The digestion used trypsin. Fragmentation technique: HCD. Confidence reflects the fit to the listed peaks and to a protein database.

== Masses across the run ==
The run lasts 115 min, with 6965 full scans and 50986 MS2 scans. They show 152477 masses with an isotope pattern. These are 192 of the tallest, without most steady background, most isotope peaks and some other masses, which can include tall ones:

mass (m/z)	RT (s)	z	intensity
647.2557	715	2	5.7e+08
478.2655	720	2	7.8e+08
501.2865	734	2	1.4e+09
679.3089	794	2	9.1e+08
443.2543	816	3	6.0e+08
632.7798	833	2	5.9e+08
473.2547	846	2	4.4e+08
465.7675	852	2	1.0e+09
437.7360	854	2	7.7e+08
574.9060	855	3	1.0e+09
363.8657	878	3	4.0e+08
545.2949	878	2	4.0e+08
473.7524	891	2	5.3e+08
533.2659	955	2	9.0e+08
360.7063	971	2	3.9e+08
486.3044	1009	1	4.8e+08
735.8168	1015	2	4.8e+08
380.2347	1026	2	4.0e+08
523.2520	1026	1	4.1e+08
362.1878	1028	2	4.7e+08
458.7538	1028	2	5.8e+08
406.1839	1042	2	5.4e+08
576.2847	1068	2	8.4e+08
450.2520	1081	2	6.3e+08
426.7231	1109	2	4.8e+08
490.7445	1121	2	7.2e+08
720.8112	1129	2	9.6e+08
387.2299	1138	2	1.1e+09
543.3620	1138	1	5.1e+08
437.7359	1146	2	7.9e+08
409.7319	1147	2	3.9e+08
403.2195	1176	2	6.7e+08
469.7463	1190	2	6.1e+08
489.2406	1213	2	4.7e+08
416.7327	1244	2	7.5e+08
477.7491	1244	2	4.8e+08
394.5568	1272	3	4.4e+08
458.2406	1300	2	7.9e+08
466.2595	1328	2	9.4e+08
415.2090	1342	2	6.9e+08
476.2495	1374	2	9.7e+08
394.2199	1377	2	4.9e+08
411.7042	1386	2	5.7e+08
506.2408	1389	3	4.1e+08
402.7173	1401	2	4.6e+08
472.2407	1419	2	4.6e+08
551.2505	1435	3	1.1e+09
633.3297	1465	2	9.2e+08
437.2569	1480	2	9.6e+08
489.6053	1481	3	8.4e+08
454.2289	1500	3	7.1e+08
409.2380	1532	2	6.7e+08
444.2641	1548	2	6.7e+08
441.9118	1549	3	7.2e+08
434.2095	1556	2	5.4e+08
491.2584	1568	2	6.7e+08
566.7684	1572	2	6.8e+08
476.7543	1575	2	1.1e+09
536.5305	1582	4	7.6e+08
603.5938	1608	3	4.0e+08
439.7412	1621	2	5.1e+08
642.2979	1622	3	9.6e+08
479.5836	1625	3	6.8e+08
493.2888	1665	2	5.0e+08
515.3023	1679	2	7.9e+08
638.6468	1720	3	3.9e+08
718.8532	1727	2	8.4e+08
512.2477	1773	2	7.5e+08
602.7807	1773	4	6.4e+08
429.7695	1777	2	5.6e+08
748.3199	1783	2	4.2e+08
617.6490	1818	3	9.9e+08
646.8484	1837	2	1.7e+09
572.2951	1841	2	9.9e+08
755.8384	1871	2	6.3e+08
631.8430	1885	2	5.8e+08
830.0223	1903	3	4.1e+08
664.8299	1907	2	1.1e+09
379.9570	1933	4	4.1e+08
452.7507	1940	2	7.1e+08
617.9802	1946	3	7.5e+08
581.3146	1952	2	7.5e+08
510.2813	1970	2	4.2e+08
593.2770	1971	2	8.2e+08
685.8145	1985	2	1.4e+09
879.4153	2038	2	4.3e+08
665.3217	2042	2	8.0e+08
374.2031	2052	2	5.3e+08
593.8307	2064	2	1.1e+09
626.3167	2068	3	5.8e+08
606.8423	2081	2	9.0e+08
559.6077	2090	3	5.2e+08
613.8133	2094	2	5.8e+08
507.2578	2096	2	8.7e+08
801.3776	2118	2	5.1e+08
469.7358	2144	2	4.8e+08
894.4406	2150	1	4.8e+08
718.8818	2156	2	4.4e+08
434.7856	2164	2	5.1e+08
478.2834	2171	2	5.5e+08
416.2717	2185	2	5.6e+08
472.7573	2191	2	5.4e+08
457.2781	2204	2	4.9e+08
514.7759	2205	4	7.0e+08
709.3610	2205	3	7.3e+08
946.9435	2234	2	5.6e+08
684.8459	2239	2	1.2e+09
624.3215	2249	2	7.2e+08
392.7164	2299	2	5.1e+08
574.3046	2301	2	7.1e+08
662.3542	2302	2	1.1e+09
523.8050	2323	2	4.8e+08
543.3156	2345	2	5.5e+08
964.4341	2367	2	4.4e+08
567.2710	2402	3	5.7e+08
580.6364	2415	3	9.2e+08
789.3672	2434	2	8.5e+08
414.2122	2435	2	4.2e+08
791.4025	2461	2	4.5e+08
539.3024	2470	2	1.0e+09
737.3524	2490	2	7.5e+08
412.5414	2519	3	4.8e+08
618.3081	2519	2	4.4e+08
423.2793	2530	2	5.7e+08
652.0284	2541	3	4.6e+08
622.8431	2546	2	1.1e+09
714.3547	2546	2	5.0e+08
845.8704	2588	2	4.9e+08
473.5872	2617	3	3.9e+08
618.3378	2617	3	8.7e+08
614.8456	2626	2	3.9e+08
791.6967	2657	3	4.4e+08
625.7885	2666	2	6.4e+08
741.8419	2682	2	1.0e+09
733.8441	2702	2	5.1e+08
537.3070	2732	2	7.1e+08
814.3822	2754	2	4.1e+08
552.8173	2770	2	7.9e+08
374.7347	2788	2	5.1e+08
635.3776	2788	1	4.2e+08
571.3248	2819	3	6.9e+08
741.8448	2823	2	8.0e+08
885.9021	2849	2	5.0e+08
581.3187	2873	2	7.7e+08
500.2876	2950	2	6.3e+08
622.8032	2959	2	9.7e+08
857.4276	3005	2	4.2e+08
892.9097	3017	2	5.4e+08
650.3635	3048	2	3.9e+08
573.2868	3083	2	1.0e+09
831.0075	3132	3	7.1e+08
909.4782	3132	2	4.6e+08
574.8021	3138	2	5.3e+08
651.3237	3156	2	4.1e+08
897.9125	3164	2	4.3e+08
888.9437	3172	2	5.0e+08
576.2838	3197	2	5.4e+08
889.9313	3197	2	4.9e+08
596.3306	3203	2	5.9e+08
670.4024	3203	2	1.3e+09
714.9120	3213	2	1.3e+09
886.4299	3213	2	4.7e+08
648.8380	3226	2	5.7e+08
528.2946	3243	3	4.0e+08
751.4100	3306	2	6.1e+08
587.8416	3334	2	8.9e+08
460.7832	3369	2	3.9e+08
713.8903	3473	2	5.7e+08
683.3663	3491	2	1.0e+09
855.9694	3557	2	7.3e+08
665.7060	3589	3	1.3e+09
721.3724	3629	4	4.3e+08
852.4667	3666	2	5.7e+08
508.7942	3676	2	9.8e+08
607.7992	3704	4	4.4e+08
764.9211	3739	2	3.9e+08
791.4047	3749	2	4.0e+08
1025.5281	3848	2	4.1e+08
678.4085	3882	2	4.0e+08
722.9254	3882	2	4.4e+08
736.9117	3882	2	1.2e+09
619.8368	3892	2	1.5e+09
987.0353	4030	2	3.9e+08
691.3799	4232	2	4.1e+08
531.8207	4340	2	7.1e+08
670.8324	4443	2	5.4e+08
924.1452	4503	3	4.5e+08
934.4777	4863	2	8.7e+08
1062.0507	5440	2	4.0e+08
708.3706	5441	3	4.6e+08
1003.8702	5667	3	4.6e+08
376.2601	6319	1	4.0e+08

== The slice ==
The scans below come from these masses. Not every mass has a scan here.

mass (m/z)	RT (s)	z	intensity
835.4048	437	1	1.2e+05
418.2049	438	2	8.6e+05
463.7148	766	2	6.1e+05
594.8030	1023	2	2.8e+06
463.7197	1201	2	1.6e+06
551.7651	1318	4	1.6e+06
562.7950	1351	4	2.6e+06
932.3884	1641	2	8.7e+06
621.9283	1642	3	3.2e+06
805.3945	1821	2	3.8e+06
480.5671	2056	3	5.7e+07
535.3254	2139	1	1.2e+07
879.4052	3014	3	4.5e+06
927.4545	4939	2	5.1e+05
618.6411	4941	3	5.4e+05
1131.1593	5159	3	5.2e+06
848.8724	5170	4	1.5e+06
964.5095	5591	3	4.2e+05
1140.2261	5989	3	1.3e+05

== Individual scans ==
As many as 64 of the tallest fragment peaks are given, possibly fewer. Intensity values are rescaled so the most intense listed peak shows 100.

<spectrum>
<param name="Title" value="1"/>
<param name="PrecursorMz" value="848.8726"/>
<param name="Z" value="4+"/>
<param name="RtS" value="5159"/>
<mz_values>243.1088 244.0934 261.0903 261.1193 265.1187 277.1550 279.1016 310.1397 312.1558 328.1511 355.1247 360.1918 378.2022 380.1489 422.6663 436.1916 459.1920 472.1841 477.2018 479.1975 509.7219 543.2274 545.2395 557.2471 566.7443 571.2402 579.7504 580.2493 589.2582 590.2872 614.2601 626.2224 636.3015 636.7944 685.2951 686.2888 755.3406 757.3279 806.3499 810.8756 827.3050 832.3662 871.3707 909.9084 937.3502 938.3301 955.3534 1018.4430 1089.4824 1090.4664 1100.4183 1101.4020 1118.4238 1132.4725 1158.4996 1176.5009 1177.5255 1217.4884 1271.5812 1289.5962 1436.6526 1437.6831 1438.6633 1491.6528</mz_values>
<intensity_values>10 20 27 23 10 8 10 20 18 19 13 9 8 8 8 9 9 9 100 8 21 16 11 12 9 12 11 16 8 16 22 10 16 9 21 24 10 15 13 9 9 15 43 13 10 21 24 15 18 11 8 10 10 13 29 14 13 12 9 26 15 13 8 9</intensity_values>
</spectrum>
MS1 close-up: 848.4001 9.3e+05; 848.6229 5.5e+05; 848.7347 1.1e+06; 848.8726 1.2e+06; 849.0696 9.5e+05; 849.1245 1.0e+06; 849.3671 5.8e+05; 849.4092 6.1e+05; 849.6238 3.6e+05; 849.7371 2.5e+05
Marked peaks:
m/z 955.3534: b8
m/z 261.1193: y2
m/z 938.3301: b8-NH3
m/z 244.0934: y2-NH3
m/z 1217.4884: b10
m/z 1101.4020: b9-NH3
m/z 1118.4238: b9
m/z 937.3502: b8-H2O
m/z 243.1088: y2-H2O
m/z 626.2224: b5
m/z 827.3050: b7
m/z 1100.4183: b9-H2O
Putative IDs: {"QSSC(cam)YSNQYVPVDC(cam)AAAFGNEYITYIENQ at M+1": "60%"}

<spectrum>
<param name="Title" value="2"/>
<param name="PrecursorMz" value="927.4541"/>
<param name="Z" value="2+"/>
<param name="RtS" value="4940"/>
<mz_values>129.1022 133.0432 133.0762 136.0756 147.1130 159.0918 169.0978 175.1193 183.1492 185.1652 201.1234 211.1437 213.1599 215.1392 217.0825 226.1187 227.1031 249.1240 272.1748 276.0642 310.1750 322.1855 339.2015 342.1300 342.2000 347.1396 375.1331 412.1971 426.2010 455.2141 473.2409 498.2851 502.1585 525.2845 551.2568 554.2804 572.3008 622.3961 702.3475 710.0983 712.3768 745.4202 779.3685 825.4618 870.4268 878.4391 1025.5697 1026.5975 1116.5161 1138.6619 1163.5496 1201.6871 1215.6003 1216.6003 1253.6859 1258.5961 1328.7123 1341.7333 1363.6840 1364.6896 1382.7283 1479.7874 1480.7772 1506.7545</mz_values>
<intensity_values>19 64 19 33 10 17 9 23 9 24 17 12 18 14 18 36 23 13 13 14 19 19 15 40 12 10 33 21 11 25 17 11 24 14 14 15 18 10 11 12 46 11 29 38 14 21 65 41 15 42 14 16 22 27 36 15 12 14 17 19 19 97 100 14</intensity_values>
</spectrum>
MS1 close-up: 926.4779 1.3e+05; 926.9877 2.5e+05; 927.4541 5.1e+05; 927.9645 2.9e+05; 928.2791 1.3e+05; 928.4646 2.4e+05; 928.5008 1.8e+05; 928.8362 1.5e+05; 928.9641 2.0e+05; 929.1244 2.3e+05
Marked peaks:
m/z 1479.7874: y12
m/z 1025.5697: y8
m/z 133.0432: imm(C(cam))
m/z 712.3768: y5
m/z 1138.6619: y9
m/z 342.1300: internal PED
m/z 825.4618: y6
m/z 1253.6859: y10
m/z 136.0756: imm(Y)
m/z 375.1331: b3
m/z 455.2141: internal PEDL
m/z 502.1585: internal DC(cam)PE
m/z 175.1193: y1
m/z 1382.7283: y11
m/z 322.1855: y2
m/z 554.2804: internal PEDLV
m/z 347.1396: a3
Putative IDs: {"VDC(cam)PEDLVTIYNIFR": "90%"}

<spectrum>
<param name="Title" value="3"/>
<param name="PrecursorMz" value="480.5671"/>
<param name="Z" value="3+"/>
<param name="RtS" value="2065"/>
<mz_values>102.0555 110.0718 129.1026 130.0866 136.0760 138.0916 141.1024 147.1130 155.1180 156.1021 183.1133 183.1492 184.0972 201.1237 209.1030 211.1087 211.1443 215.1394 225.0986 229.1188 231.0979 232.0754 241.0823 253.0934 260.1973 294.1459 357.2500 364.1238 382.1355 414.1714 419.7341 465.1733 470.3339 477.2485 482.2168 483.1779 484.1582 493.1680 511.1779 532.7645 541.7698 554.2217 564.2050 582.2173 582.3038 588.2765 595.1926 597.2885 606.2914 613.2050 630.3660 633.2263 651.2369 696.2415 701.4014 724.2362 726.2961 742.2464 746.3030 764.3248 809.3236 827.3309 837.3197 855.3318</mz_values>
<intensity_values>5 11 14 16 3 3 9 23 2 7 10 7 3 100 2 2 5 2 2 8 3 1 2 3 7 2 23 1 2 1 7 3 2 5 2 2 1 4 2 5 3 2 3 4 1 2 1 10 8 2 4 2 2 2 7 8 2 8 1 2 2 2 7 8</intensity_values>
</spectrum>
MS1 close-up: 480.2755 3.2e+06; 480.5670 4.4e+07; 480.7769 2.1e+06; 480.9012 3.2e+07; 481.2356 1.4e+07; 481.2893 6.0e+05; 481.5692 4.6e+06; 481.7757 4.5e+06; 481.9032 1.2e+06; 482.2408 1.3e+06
Marked peaks:
m/z 201.1237: a2
m/z 357.2500: y3
m/z 147.1130: y1
m/z 130.0866: y1-NH3
m/z 129.1026: y1-H2O
m/z 110.0718: imm(H)
m/z 597.2885: y10-H2O++
m/z 606.2914: y10++
m/z 229.1188: b2
m/z 701.4014: y6
m/z 419.7341: y7++
m/z 183.1492: internal IP-CO
m/z 260.1973: y2
m/z 102.0555: imm(E)
m/z 532.7645: y9-H2O++
m/z 211.1443: internal IP
m/z 477.2485: y8++
m/z 630.3660: y5
m/z 541.7698: y9++
m/z 253.0934: internal DH
m/z 511.1779: internal EEDH
m/z 470.3339: y4
m/z 225.0986: internal DH-CO
m/z 482.2168: internal HAC(cam)I
m/z 382.1355: internal EDH
m/z 211.1087: b2-H2O
m/z 209.1030: internal HA
m/z 484.1582: internal DHAC(cam)
m/z 364.1238: internal EDH-H2O
m/z 232.0754: internal AC(cam)
Putative IDs: {"DLEEDHAC(cam)IPLK": "60%", "DLEEDHAC(cam)IPIK": "35%"}
Leucine and isoleucine cannot be told apart here.

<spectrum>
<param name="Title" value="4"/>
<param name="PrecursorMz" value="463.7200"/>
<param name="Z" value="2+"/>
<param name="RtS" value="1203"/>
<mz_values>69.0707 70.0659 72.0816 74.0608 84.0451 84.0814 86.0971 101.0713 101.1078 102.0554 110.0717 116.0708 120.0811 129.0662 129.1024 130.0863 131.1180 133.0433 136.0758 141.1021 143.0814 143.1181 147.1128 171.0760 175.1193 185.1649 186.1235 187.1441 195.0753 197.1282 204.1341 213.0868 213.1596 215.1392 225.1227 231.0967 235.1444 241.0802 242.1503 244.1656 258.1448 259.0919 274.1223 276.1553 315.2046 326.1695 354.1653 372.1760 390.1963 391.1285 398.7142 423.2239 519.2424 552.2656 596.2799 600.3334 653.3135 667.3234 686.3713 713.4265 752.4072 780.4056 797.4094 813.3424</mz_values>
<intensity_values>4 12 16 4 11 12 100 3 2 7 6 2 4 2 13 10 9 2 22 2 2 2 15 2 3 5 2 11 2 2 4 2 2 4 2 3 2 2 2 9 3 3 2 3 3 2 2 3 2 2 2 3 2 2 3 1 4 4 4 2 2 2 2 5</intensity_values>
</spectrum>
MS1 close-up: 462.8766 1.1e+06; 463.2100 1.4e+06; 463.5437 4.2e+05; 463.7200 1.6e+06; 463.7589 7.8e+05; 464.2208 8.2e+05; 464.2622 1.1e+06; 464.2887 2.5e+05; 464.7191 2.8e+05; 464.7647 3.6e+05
Marked peaks:
m/z 86.0971: imm(L/I)
m/z 147.1128: y1
m/z 129.1024: y1-H2O
m/z 84.0814: imm(K-NH3)
m/z 84.0451: imm(E-H2O)
m/z 130.0863: y1-NH3
m/z 102.0554: imm(E)
m/z 813.3424: y6
m/z 120.0811: imm(F)
m/z 653.3135: y5
m/z 74.0608: imm(T)
m/z 423.2239: y3
m/z 276.1553: y2
m/z 258.1448: y2-H2O
m/z 391.1285: internal C(cam)TE
m/z 274.1223: b2
m/z 101.1078: imm(K)
m/z 133.0433: imm(C(cam))
m/z 552.2656: y4
Putative IDs: {"IC(cam)TEFEK": "99%"}

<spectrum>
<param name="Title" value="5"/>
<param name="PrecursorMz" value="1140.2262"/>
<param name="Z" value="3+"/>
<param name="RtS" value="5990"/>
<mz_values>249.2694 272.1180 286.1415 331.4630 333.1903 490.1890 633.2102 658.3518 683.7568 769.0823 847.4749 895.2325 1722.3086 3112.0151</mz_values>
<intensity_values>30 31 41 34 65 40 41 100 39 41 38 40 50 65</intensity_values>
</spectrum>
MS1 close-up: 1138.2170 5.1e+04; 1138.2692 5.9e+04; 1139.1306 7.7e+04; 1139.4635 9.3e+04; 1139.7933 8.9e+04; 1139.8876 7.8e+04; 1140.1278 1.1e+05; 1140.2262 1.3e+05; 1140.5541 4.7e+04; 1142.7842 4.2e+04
Marked peaks:
m/z 658.3518: y6
m/z 333.1903: y3
m/z 286.1415: b3
Putative IDs: {"ADVLSC(cam)VDTFYFYSGIASDLLGQHVPLDASR at M+2": "60%"}

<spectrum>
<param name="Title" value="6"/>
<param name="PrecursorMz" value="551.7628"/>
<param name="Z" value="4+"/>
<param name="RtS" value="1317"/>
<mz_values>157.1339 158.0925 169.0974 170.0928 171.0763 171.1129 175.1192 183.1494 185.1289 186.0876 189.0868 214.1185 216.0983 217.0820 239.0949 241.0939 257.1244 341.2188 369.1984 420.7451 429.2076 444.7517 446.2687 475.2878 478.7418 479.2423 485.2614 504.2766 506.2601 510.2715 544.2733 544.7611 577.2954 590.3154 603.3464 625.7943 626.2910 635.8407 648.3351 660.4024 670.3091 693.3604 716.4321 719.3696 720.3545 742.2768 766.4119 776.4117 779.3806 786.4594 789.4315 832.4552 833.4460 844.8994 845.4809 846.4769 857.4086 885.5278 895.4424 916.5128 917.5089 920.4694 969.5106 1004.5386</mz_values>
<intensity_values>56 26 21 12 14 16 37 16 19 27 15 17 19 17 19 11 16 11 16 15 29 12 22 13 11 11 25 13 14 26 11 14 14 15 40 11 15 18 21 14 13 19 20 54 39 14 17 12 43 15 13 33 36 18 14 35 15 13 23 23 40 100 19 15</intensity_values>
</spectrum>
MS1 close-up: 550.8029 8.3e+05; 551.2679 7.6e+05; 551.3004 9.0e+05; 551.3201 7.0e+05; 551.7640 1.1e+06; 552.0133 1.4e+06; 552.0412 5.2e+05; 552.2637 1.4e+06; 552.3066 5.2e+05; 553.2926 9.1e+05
Marked peaks:
m/z 719.3696: y7
m/z 779.3806: y15++
m/z 175.1192: y1
m/z 832.4552: y8
m/z 158.0925: y1-NH3
m/z 485.2614: y9++
m/z 648.3351: y6
m/z 969.5106: y9
m/z 693.3604: y13++
m/z 635.8407: y12++
m/z 844.8994: y16++
m/z 214.1185: b2
m/z 369.1984: y3
m/z 506.2601: y4
m/z 577.2954: y5
Putative IDs: {"VNSTNMGDDTSLHLAAAHGHR": "99%"}

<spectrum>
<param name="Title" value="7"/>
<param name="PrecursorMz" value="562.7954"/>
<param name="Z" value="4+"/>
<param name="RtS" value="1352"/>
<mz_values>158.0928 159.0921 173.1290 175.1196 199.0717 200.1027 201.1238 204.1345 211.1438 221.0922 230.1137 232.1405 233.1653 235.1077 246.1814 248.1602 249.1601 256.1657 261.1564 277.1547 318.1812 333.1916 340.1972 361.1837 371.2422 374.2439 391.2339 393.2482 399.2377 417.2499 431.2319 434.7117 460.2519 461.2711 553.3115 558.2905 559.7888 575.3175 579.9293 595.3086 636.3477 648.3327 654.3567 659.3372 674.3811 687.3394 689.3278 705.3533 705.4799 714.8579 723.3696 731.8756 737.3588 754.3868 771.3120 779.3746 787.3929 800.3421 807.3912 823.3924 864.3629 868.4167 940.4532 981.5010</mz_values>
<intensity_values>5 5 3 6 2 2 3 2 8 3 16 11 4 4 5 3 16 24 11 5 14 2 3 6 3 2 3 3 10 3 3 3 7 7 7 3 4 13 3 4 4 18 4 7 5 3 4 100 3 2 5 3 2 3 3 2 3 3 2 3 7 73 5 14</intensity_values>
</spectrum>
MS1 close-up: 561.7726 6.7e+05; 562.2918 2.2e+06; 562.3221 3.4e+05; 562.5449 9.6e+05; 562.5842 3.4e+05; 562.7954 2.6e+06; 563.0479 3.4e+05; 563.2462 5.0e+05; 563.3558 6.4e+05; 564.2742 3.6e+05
Marked peaks:
m/z 230.1137: internal GTA
m/z 981.5010: b9
m/z 575.3175: y6
m/z 261.1564: y3
m/z 399.2377: b3
m/z 659.3372: b12++
m/z 553.3115: b5
m/z 461.2711: y5
m/z 723.3696: b13++
m/z 674.3811: y7
m/z 277.1547: b5++
m/z 595.3086: b11++
m/z 654.3567: b6
m/z 559.7888: b10++
m/z 636.3477: b6-H2O
m/z 558.2905: b15+++
m/z 787.3929: b14++
m/z 371.2422: a3
m/z 204.1345: y2
m/z 714.8579: b13-NH3++
m/z 374.2439: y4
Putative IDs: {"RIEPGTAQQHAQQQVNSIGGK at M+1": "98%"}

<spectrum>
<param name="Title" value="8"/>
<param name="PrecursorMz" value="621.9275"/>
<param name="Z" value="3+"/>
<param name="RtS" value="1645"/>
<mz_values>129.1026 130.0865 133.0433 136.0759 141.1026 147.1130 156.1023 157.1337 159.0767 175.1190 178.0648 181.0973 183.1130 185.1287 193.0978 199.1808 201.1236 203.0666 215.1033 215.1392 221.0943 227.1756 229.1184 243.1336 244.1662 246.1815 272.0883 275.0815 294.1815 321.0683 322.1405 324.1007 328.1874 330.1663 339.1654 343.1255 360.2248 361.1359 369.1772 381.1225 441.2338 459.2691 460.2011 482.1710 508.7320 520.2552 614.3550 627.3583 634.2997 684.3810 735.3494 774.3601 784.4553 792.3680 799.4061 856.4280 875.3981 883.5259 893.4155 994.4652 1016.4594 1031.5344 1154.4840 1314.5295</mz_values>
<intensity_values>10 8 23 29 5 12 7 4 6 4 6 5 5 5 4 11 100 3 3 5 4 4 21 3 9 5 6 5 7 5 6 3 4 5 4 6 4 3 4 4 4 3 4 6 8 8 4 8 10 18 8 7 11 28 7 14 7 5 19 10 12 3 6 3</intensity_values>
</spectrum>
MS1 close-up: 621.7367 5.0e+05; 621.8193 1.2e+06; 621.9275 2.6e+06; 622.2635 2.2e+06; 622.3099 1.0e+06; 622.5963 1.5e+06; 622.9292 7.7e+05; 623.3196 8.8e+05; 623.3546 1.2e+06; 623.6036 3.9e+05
Marked peaks:
m/z 201.1236: a2
m/z 136.0759: imm(Y)
m/z 792.3680: y7
m/z 133.0433: imm(C(cam))
m/z 229.1184: b2
m/z 893.4155: y8
m/z 147.1130: y1
m/z 129.1026: y1-H2O
m/z 994.4652: y9
m/z 634.2997: y5
m/z 520.2552: y4
m/z 130.0865: y1-NH3
m/z 735.3494: y6
m/z 875.3981: y8-H2O
m/z 774.3601: y7-H2O
m/z 322.1405: internal TGY
m/z 1154.4840: y10
m/z 159.0767: internal TG
m/z 482.1710: internal TGYC(cam)
m/z 321.0683: internal C(cam)C(cam)
m/z 215.1392: internal IT
m/z 330.1663: b3
m/z 246.1815: y2
m/z 275.0815: internal NC(cam)
m/z 381.1225: internal GYC(cam)
m/z 360.2248: y3
m/z 193.0978: internal GY-CO
m/z 369.1772: b4-H2O
m/z 221.0943: internal GY
m/z 324.1007: internal YC(cam)
m/z 1314.5295: y11
Putative IDs: {"DITGYC(cam)C(cam)TTGTNC(cam)NVK": "99%"}

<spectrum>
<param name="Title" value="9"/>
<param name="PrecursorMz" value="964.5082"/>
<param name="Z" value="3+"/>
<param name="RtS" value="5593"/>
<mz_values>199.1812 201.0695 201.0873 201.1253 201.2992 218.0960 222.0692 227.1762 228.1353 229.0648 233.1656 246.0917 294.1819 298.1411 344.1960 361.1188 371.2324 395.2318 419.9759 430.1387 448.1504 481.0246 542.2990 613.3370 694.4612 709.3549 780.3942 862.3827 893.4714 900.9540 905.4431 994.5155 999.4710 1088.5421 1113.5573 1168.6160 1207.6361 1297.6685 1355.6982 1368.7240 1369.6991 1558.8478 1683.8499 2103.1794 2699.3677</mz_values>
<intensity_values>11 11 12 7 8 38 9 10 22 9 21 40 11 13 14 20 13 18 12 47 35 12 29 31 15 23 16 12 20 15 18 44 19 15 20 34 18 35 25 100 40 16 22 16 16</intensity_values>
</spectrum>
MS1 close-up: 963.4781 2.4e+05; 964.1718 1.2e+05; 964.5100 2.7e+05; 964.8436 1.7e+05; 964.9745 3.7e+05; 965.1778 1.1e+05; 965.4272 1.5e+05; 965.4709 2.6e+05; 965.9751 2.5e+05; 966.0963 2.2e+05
Marked peaks:
m/z 994.5155: y9
m/z 1168.6160: y21++
m/z 709.3549: y6
m/z 1683.8499: b16
m/z 228.1353: internal LGG
m/z 893.4714: y8
m/z 1113.5573: b11
m/z 1207.6361: y11
m/z 780.3942: y7
m/z 344.1960: internal PVF
m/z 199.1812: a2
m/z 227.1762: b2
m/z 201.1253: y2-NH3
Putative IDs: {"ILGGDVNMLAEINPVFNVTIASEQFAK at M+1": "85%"}

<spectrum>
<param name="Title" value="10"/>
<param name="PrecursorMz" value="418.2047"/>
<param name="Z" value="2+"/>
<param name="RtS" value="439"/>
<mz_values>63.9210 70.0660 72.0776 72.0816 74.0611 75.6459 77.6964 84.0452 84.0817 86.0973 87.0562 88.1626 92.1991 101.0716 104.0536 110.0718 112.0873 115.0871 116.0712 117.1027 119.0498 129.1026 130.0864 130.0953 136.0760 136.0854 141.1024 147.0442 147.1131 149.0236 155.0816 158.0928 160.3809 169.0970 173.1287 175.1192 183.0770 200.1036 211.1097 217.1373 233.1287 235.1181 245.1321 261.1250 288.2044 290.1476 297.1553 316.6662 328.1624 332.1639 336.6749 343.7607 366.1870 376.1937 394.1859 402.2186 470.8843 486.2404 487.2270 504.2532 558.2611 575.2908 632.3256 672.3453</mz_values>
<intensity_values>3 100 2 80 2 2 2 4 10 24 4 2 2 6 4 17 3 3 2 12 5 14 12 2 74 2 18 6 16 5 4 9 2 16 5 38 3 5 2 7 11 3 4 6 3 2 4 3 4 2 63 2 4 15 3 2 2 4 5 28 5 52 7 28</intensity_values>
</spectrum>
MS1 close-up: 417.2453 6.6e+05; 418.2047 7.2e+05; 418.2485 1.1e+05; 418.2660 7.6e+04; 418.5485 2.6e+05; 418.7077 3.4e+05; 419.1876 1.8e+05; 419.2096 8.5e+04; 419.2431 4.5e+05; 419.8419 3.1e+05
Marked peaks:
m/z 70.0660: imm(P)
m/z 136.0760: imm(Y)
m/z 336.6749: y6++
m/z 575.2908: y5
m/z 175.1192: y1
m/z 672.3453: y6
m/z 504.2532: y4
m/z 141.1024: internal PA-CO
m/z 169.0970: internal PA
m/z 376.1937: y3
m/z 233.1287: a2
m/z 158.0928: y1-NH3
m/z 261.1250: b2
m/z 101.0716: imm(Q)
m/z 200.1036: internal AQ
m/z 487.2270: y4-NH3
m/z 558.2611: y5-NH3
m/z 87.0562: imm(N)
m/z 486.2404: y4-H2O
m/z 84.0452: imm(Q-NH3)
m/z 297.1553: internal PAQ
m/z 328.1624: y6-NH3++
m/z 112.0873: imm(R-NH3)
m/z 332.1639: b3
Putative IDs: {"YPAQSNR": "90%"}

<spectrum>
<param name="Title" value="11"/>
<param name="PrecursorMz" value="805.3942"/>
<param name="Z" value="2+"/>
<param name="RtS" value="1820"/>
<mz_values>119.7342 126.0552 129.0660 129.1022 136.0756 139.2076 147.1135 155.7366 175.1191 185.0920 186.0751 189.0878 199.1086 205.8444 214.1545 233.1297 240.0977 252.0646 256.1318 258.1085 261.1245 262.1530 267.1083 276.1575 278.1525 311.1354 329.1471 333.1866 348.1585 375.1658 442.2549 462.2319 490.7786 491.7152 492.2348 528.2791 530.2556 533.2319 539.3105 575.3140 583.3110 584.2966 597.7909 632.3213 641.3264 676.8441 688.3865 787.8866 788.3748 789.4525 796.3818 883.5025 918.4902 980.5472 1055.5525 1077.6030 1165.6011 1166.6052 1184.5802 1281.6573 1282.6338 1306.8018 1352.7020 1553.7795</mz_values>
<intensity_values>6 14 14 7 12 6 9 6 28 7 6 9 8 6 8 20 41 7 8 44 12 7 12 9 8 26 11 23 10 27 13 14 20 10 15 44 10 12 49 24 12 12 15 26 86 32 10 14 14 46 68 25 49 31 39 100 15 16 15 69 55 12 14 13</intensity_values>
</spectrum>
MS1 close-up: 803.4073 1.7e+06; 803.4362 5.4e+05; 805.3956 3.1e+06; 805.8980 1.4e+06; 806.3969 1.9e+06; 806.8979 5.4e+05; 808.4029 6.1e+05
Marked peaks:
m/z 641.3264: y11++
m/z 1281.6573: y11
m/z 796.3818: precursor-H2O++
m/z 918.4902: y8
m/z 789.4525: y7
m/z 528.2791: y9++
m/z 258.1085: b2
m/z 240.0977: b2-H2O
m/z 1055.5525: y9
m/z 676.8441: y12++
m/z 175.1191: y1
m/z 311.1354: b3-H2O
m/z 632.3213: y11-H2O++
m/z 575.3140: y5
m/z 333.1866: y3
m/z 1184.5802: y10
m/z 1352.7020: y12
m/z 462.2319: y4
m/z 267.1083: internal EH
m/z 584.2966: y10-NH3++
m/z 329.1471: b3
m/z 688.3865: y6
m/z 262.1530: y2
Putative IDs: {"EQAPEHETLLEASR": "99%"}

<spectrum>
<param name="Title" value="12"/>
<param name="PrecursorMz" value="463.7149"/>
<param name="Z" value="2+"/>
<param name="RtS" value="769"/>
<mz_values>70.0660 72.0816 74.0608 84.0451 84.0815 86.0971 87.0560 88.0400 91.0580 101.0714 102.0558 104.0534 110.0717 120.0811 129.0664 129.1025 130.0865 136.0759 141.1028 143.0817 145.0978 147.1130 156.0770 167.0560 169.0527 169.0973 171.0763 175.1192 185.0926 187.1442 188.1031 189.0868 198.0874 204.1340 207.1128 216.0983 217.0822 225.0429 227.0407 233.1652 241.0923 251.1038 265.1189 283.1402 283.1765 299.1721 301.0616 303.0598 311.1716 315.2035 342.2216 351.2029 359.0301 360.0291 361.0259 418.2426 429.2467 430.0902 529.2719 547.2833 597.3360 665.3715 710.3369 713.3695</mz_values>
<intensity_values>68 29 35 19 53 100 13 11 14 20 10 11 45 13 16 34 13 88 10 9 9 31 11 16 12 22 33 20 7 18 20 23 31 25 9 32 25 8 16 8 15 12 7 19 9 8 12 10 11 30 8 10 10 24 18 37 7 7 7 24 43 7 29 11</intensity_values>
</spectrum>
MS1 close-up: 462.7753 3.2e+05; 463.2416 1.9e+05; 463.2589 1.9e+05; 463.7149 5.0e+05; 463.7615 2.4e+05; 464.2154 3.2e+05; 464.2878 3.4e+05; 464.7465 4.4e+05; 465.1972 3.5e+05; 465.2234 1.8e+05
Marked peaks:
m/z 136.0759: imm(Y)
m/z 418.2426: y4
m/z 74.0608: a1
m/z 72.0816: imm(V)
m/z 217.0822: b2
m/z 547.2833: y5
m/z 189.0868: a2
m/z 175.1192: y1
m/z 84.0451: imm(E-H2O)
m/z 88.0400: imm(D)
m/z 102.0558: imm(E)
m/z 529.2719: y5-H2O
Putative IDs: {"TDYEGSVR": "98%"}

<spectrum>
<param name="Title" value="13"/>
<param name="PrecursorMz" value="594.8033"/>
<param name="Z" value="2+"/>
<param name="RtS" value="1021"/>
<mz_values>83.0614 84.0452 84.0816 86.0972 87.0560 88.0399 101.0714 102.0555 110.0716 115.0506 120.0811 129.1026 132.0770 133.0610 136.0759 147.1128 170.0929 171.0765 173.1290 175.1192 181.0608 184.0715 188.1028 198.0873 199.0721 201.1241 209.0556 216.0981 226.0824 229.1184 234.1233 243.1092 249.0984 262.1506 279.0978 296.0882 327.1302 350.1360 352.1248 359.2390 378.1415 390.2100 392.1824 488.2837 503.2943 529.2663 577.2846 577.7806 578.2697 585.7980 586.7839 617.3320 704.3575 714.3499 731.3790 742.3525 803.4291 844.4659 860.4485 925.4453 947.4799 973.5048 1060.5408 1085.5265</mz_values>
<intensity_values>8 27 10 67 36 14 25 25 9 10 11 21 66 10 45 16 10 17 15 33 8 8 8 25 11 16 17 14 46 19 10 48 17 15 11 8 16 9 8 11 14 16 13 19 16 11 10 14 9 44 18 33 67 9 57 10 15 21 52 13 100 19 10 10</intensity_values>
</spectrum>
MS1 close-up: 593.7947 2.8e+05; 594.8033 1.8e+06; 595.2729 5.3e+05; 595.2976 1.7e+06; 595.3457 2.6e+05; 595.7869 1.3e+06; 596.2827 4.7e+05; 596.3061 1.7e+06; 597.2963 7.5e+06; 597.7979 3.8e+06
Marked peaks:
m/z 86.0972: imm(L/I)
m/z 731.3790: y6
m/z 585.7980: precursor-H2O++
m/z 87.0560: imm(N)
m/z 175.1192: y1
m/z 617.3320: y5
m/z 84.0452: imm(E-H2O)
m/z 102.0555: imm(E)
m/z 101.0714: a1
m/z 198.0873: b2-H2O
m/z 844.4659: y7
m/z 973.5048: y8
m/z 327.1302: b3-H2O
m/z 390.2100: y3
m/z 503.2943: y4
m/z 262.1506: y2
m/z 216.0981: b2
m/z 199.0721: b2-NH3
m/z 1060.5408: y9
m/z 714.3499: y6-NH3
m/z 188.1028: a2
Putative IDs: {"QSEINNLQSR": "99%"}

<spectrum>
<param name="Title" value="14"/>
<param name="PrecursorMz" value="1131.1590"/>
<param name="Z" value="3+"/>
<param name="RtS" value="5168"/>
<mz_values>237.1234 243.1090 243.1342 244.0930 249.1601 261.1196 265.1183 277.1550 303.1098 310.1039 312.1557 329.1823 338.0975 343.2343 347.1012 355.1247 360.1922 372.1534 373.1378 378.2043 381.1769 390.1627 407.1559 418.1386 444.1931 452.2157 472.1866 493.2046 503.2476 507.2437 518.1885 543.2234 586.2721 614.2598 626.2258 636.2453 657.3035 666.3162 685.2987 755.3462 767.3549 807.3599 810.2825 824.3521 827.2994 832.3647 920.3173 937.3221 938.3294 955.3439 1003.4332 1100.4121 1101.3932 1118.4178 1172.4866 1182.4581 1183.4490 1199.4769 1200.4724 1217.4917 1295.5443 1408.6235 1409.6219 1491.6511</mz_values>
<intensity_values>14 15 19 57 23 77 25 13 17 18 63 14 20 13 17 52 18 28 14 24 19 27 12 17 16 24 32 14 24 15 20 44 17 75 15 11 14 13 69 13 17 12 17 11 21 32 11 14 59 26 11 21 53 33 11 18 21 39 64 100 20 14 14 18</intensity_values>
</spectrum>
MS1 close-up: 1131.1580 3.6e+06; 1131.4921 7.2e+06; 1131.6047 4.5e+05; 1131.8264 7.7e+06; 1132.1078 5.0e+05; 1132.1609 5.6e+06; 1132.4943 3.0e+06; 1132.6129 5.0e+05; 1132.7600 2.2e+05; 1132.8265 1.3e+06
Marked peaks:
m/z 1217.4917: b10
m/z 261.1196: y2
m/z 614.2598: internal PVDC(cam)AA
m/z 1200.4724: b10-NH3
m/z 312.1557: internal PVD
m/z 938.3294: b8-NH3
m/z 244.0930: y2-NH3
m/z 1101.3932: b9-NH3
m/z 543.2234: internal PVDC(cam)A
m/z 1199.4769: b10-H2O
m/z 1118.4178: b9
m/z 472.1866: internal PVDC(cam)
m/z 372.1534: y3-H2O
m/z 390.1627: y3
m/z 265.1183: internal TY
m/z 503.2476: y4
m/z 378.2043: internal YIT
m/z 249.1601: internal YI-CO
m/z 1100.4121: b9-H2O
m/z 827.2994: b7
m/z 243.1342: internal IE
m/z 360.1922: internal YVP
m/z 347.1012: internal DC(cam)A
m/z 303.1098: internal C(cam)AA
m/z 418.1386: internal DC(cam)AA
m/z 767.3549: y6
m/z 810.2825: b7-NH3
m/z 626.2258: b5
m/z 243.1090: y2-H2O
m/z 507.2437: internal EYIT
m/z 237.1234: internal TY-CO
m/z 493.2046: internal YSNQ
m/z 373.1378: y3-NH3
m/z 277.1550: internal YI
m/z 666.3162: y5
m/z 407.1559: internal NEY
Putative IDs: {"QSSC(cam)YSNQYVPVDC(cam)AAAFGNEYITYIENQ": "90%"}

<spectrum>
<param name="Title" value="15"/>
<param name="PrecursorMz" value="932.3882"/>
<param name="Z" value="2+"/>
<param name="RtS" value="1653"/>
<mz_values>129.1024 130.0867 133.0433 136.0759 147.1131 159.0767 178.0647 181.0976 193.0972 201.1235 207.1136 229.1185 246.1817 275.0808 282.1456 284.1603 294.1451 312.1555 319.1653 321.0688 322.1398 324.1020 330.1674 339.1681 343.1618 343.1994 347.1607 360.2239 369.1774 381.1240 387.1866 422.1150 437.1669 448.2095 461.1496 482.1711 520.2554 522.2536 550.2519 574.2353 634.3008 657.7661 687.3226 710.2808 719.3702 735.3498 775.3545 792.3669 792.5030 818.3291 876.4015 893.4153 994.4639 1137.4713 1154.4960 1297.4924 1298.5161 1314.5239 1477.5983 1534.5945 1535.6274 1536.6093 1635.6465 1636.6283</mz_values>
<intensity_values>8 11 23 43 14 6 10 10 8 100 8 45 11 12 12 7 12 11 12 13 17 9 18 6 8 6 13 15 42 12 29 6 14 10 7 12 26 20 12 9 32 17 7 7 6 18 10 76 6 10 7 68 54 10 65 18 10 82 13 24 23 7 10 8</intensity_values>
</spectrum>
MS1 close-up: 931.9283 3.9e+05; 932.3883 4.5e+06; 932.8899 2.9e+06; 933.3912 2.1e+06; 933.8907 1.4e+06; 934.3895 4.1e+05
Same neutral mass as scan 8, at another charge and at about the same time. Shared peaks include scan 8's y4, y5, y6, y7, y8, y9, y10 and y11.
Marked peaks:
m/z 201.1235: a2
m/z 1314.5239: y11
m/z 792.3669: y7
m/z 893.4153: y8
m/z 1154.4960: y10
m/z 994.4639: y9
m/z 229.1185: b2
m/z 136.0759: imm(Y)
m/z 369.1774: b4-H2O
m/z 634.3008: y5
m/z 387.1866: b4
m/z 520.2554: y4
m/z 1534.5945: y13
m/z 133.0433: imm(C(cam))
m/z 522.2536: a5
m/z 1297.4924: y11-NH3
m/z 330.1674: b3
m/z 735.3498: y6
m/z 657.7661: y11++
m/z 322.1398: internal TGY
m/z 360.2239: y3
m/z 147.1131: y1
m/z 1477.5983: y12
m/z 321.0688: internal C(cam)C(cam)
m/z 550.2519: b5
m/z 381.1240: internal GYC(cam)
m/z 275.0808: internal NC(cam)
m/z 482.1711: internal TGYC(cam)
m/z 130.0867: y1-NH3
m/z 246.1817: y2
m/z 312.1555: b3-H2O
m/z 818.3291: y14++
m/z 1137.4713: y10-NH3
m/z 1635.6465: y14
m/z 324.1020: internal YC(cam)
m/z 129.1024: y1-H2O
m/z 710.2808: b6
m/z 159.0767: internal TG
m/z 422.1150: internal C(cam)C(cam)T
m/z 343.1994: y3-NH3
Putative IDs: {"DITGYC(cam)C(cam)TTGTNC(cam)NVK": "99%"}

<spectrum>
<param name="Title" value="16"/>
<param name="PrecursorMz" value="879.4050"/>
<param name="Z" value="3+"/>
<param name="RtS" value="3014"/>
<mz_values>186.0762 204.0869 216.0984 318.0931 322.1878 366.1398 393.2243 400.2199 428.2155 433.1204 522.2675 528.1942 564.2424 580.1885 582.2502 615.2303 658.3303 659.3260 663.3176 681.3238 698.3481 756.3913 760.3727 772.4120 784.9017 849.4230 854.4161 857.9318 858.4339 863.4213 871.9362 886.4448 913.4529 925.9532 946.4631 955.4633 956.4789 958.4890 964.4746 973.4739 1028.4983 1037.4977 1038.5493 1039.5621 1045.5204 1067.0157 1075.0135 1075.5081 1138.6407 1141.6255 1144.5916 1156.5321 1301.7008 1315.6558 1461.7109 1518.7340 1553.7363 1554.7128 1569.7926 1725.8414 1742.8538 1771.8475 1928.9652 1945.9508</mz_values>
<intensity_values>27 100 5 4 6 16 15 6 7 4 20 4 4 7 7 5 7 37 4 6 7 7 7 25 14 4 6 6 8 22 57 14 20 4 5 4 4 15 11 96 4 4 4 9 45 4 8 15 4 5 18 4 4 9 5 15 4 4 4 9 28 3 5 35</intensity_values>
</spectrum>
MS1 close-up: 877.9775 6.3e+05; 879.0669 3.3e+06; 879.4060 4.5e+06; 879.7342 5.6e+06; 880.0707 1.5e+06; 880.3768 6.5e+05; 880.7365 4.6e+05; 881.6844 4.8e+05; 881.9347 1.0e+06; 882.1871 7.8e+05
Marked peaks:
m/z 204.0869: oxonium HexNAc
m/z 973.4739: Y1++
m/z 871.9362: Y0++
m/z 1045.5204: y8
m/z 659.3260: y5
m/z 1945.9508: Y1
m/z 1742.8538: Y0
m/z 186.0762: oxonium HexNAc-H2O
m/z 772.4120: y6
m/z 522.2675: y4
m/z 1144.5916: y9
m/z 366.1398: oxonium HexHexNAc
m/z 393.2243: y3
m/z 1075.5081: Y2++ isotope
m/z 958.4890: y7
m/z 784.9017: y14++
m/z 1315.6558: y11
m/z 1075.0135: Y2++
m/z 658.3303: y11++
m/z 698.3481: b8
m/z 582.2502: b7-NH3
m/z 756.3913: y13++
m/z 428.2155: b5
m/z 681.3238: b8-NH3
m/z 322.1878: y2
m/z 400.2199: a5
m/z 528.1942: oxonium Hex2HexNAc
m/z 1028.4983: y8-NH3
Putative IDs: {"SSGPVGNVSWLHEAFR carrying about 892 Da of N-glycan of unsettled composition, taking the precursor as the M+1 isotope peak": "90%"}

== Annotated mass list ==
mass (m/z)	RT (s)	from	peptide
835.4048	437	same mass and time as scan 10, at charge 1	YPAQSNR
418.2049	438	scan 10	YPAQSNR
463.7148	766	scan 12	TDYEGSVR
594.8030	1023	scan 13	QSEINNLQSR
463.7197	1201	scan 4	IC(cam)TEFEK
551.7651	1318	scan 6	VNSTNMGDDTSLHLAAAHGHR
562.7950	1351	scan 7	RIEPGTAQQHAQQQVNSIGGK at M+1
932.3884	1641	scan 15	DITGYC(cam)C(cam)TTGTNC(cam)NVK
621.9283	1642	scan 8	DITGYC(cam)C(cam)TTGTNC(cam)NVK
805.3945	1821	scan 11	EQAPEHETLLEASR
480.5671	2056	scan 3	DLEEDHAC(cam)IPLK (I or L uncertain)
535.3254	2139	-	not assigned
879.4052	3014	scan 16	SSGPVGNVSWLHEAFR, glycosylated (about 892 Da of glycan, composition uncertain), taking the precursor as the M+1 isotope peak
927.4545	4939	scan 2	VDC(cam)PEDLVTIYNIFR
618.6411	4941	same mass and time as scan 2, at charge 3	VDC(cam)PEDLVTIYNIFR
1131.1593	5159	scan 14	QSSC(cam)YSNQYVPVDC(cam)AAAFGNEYITYIENQ
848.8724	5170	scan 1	QSSC(cam)YSNQYVPVDC(cam)AAAFGNEYITYIENQ at M+1 (uncertain)
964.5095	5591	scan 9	ILGGDVNMLAEINPVFNVTIASEQFAK at M+1
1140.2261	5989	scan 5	ADVLSC(cam)VDTFYFYSGIASDLLGQHVPLDASR at M+2 (uncertain)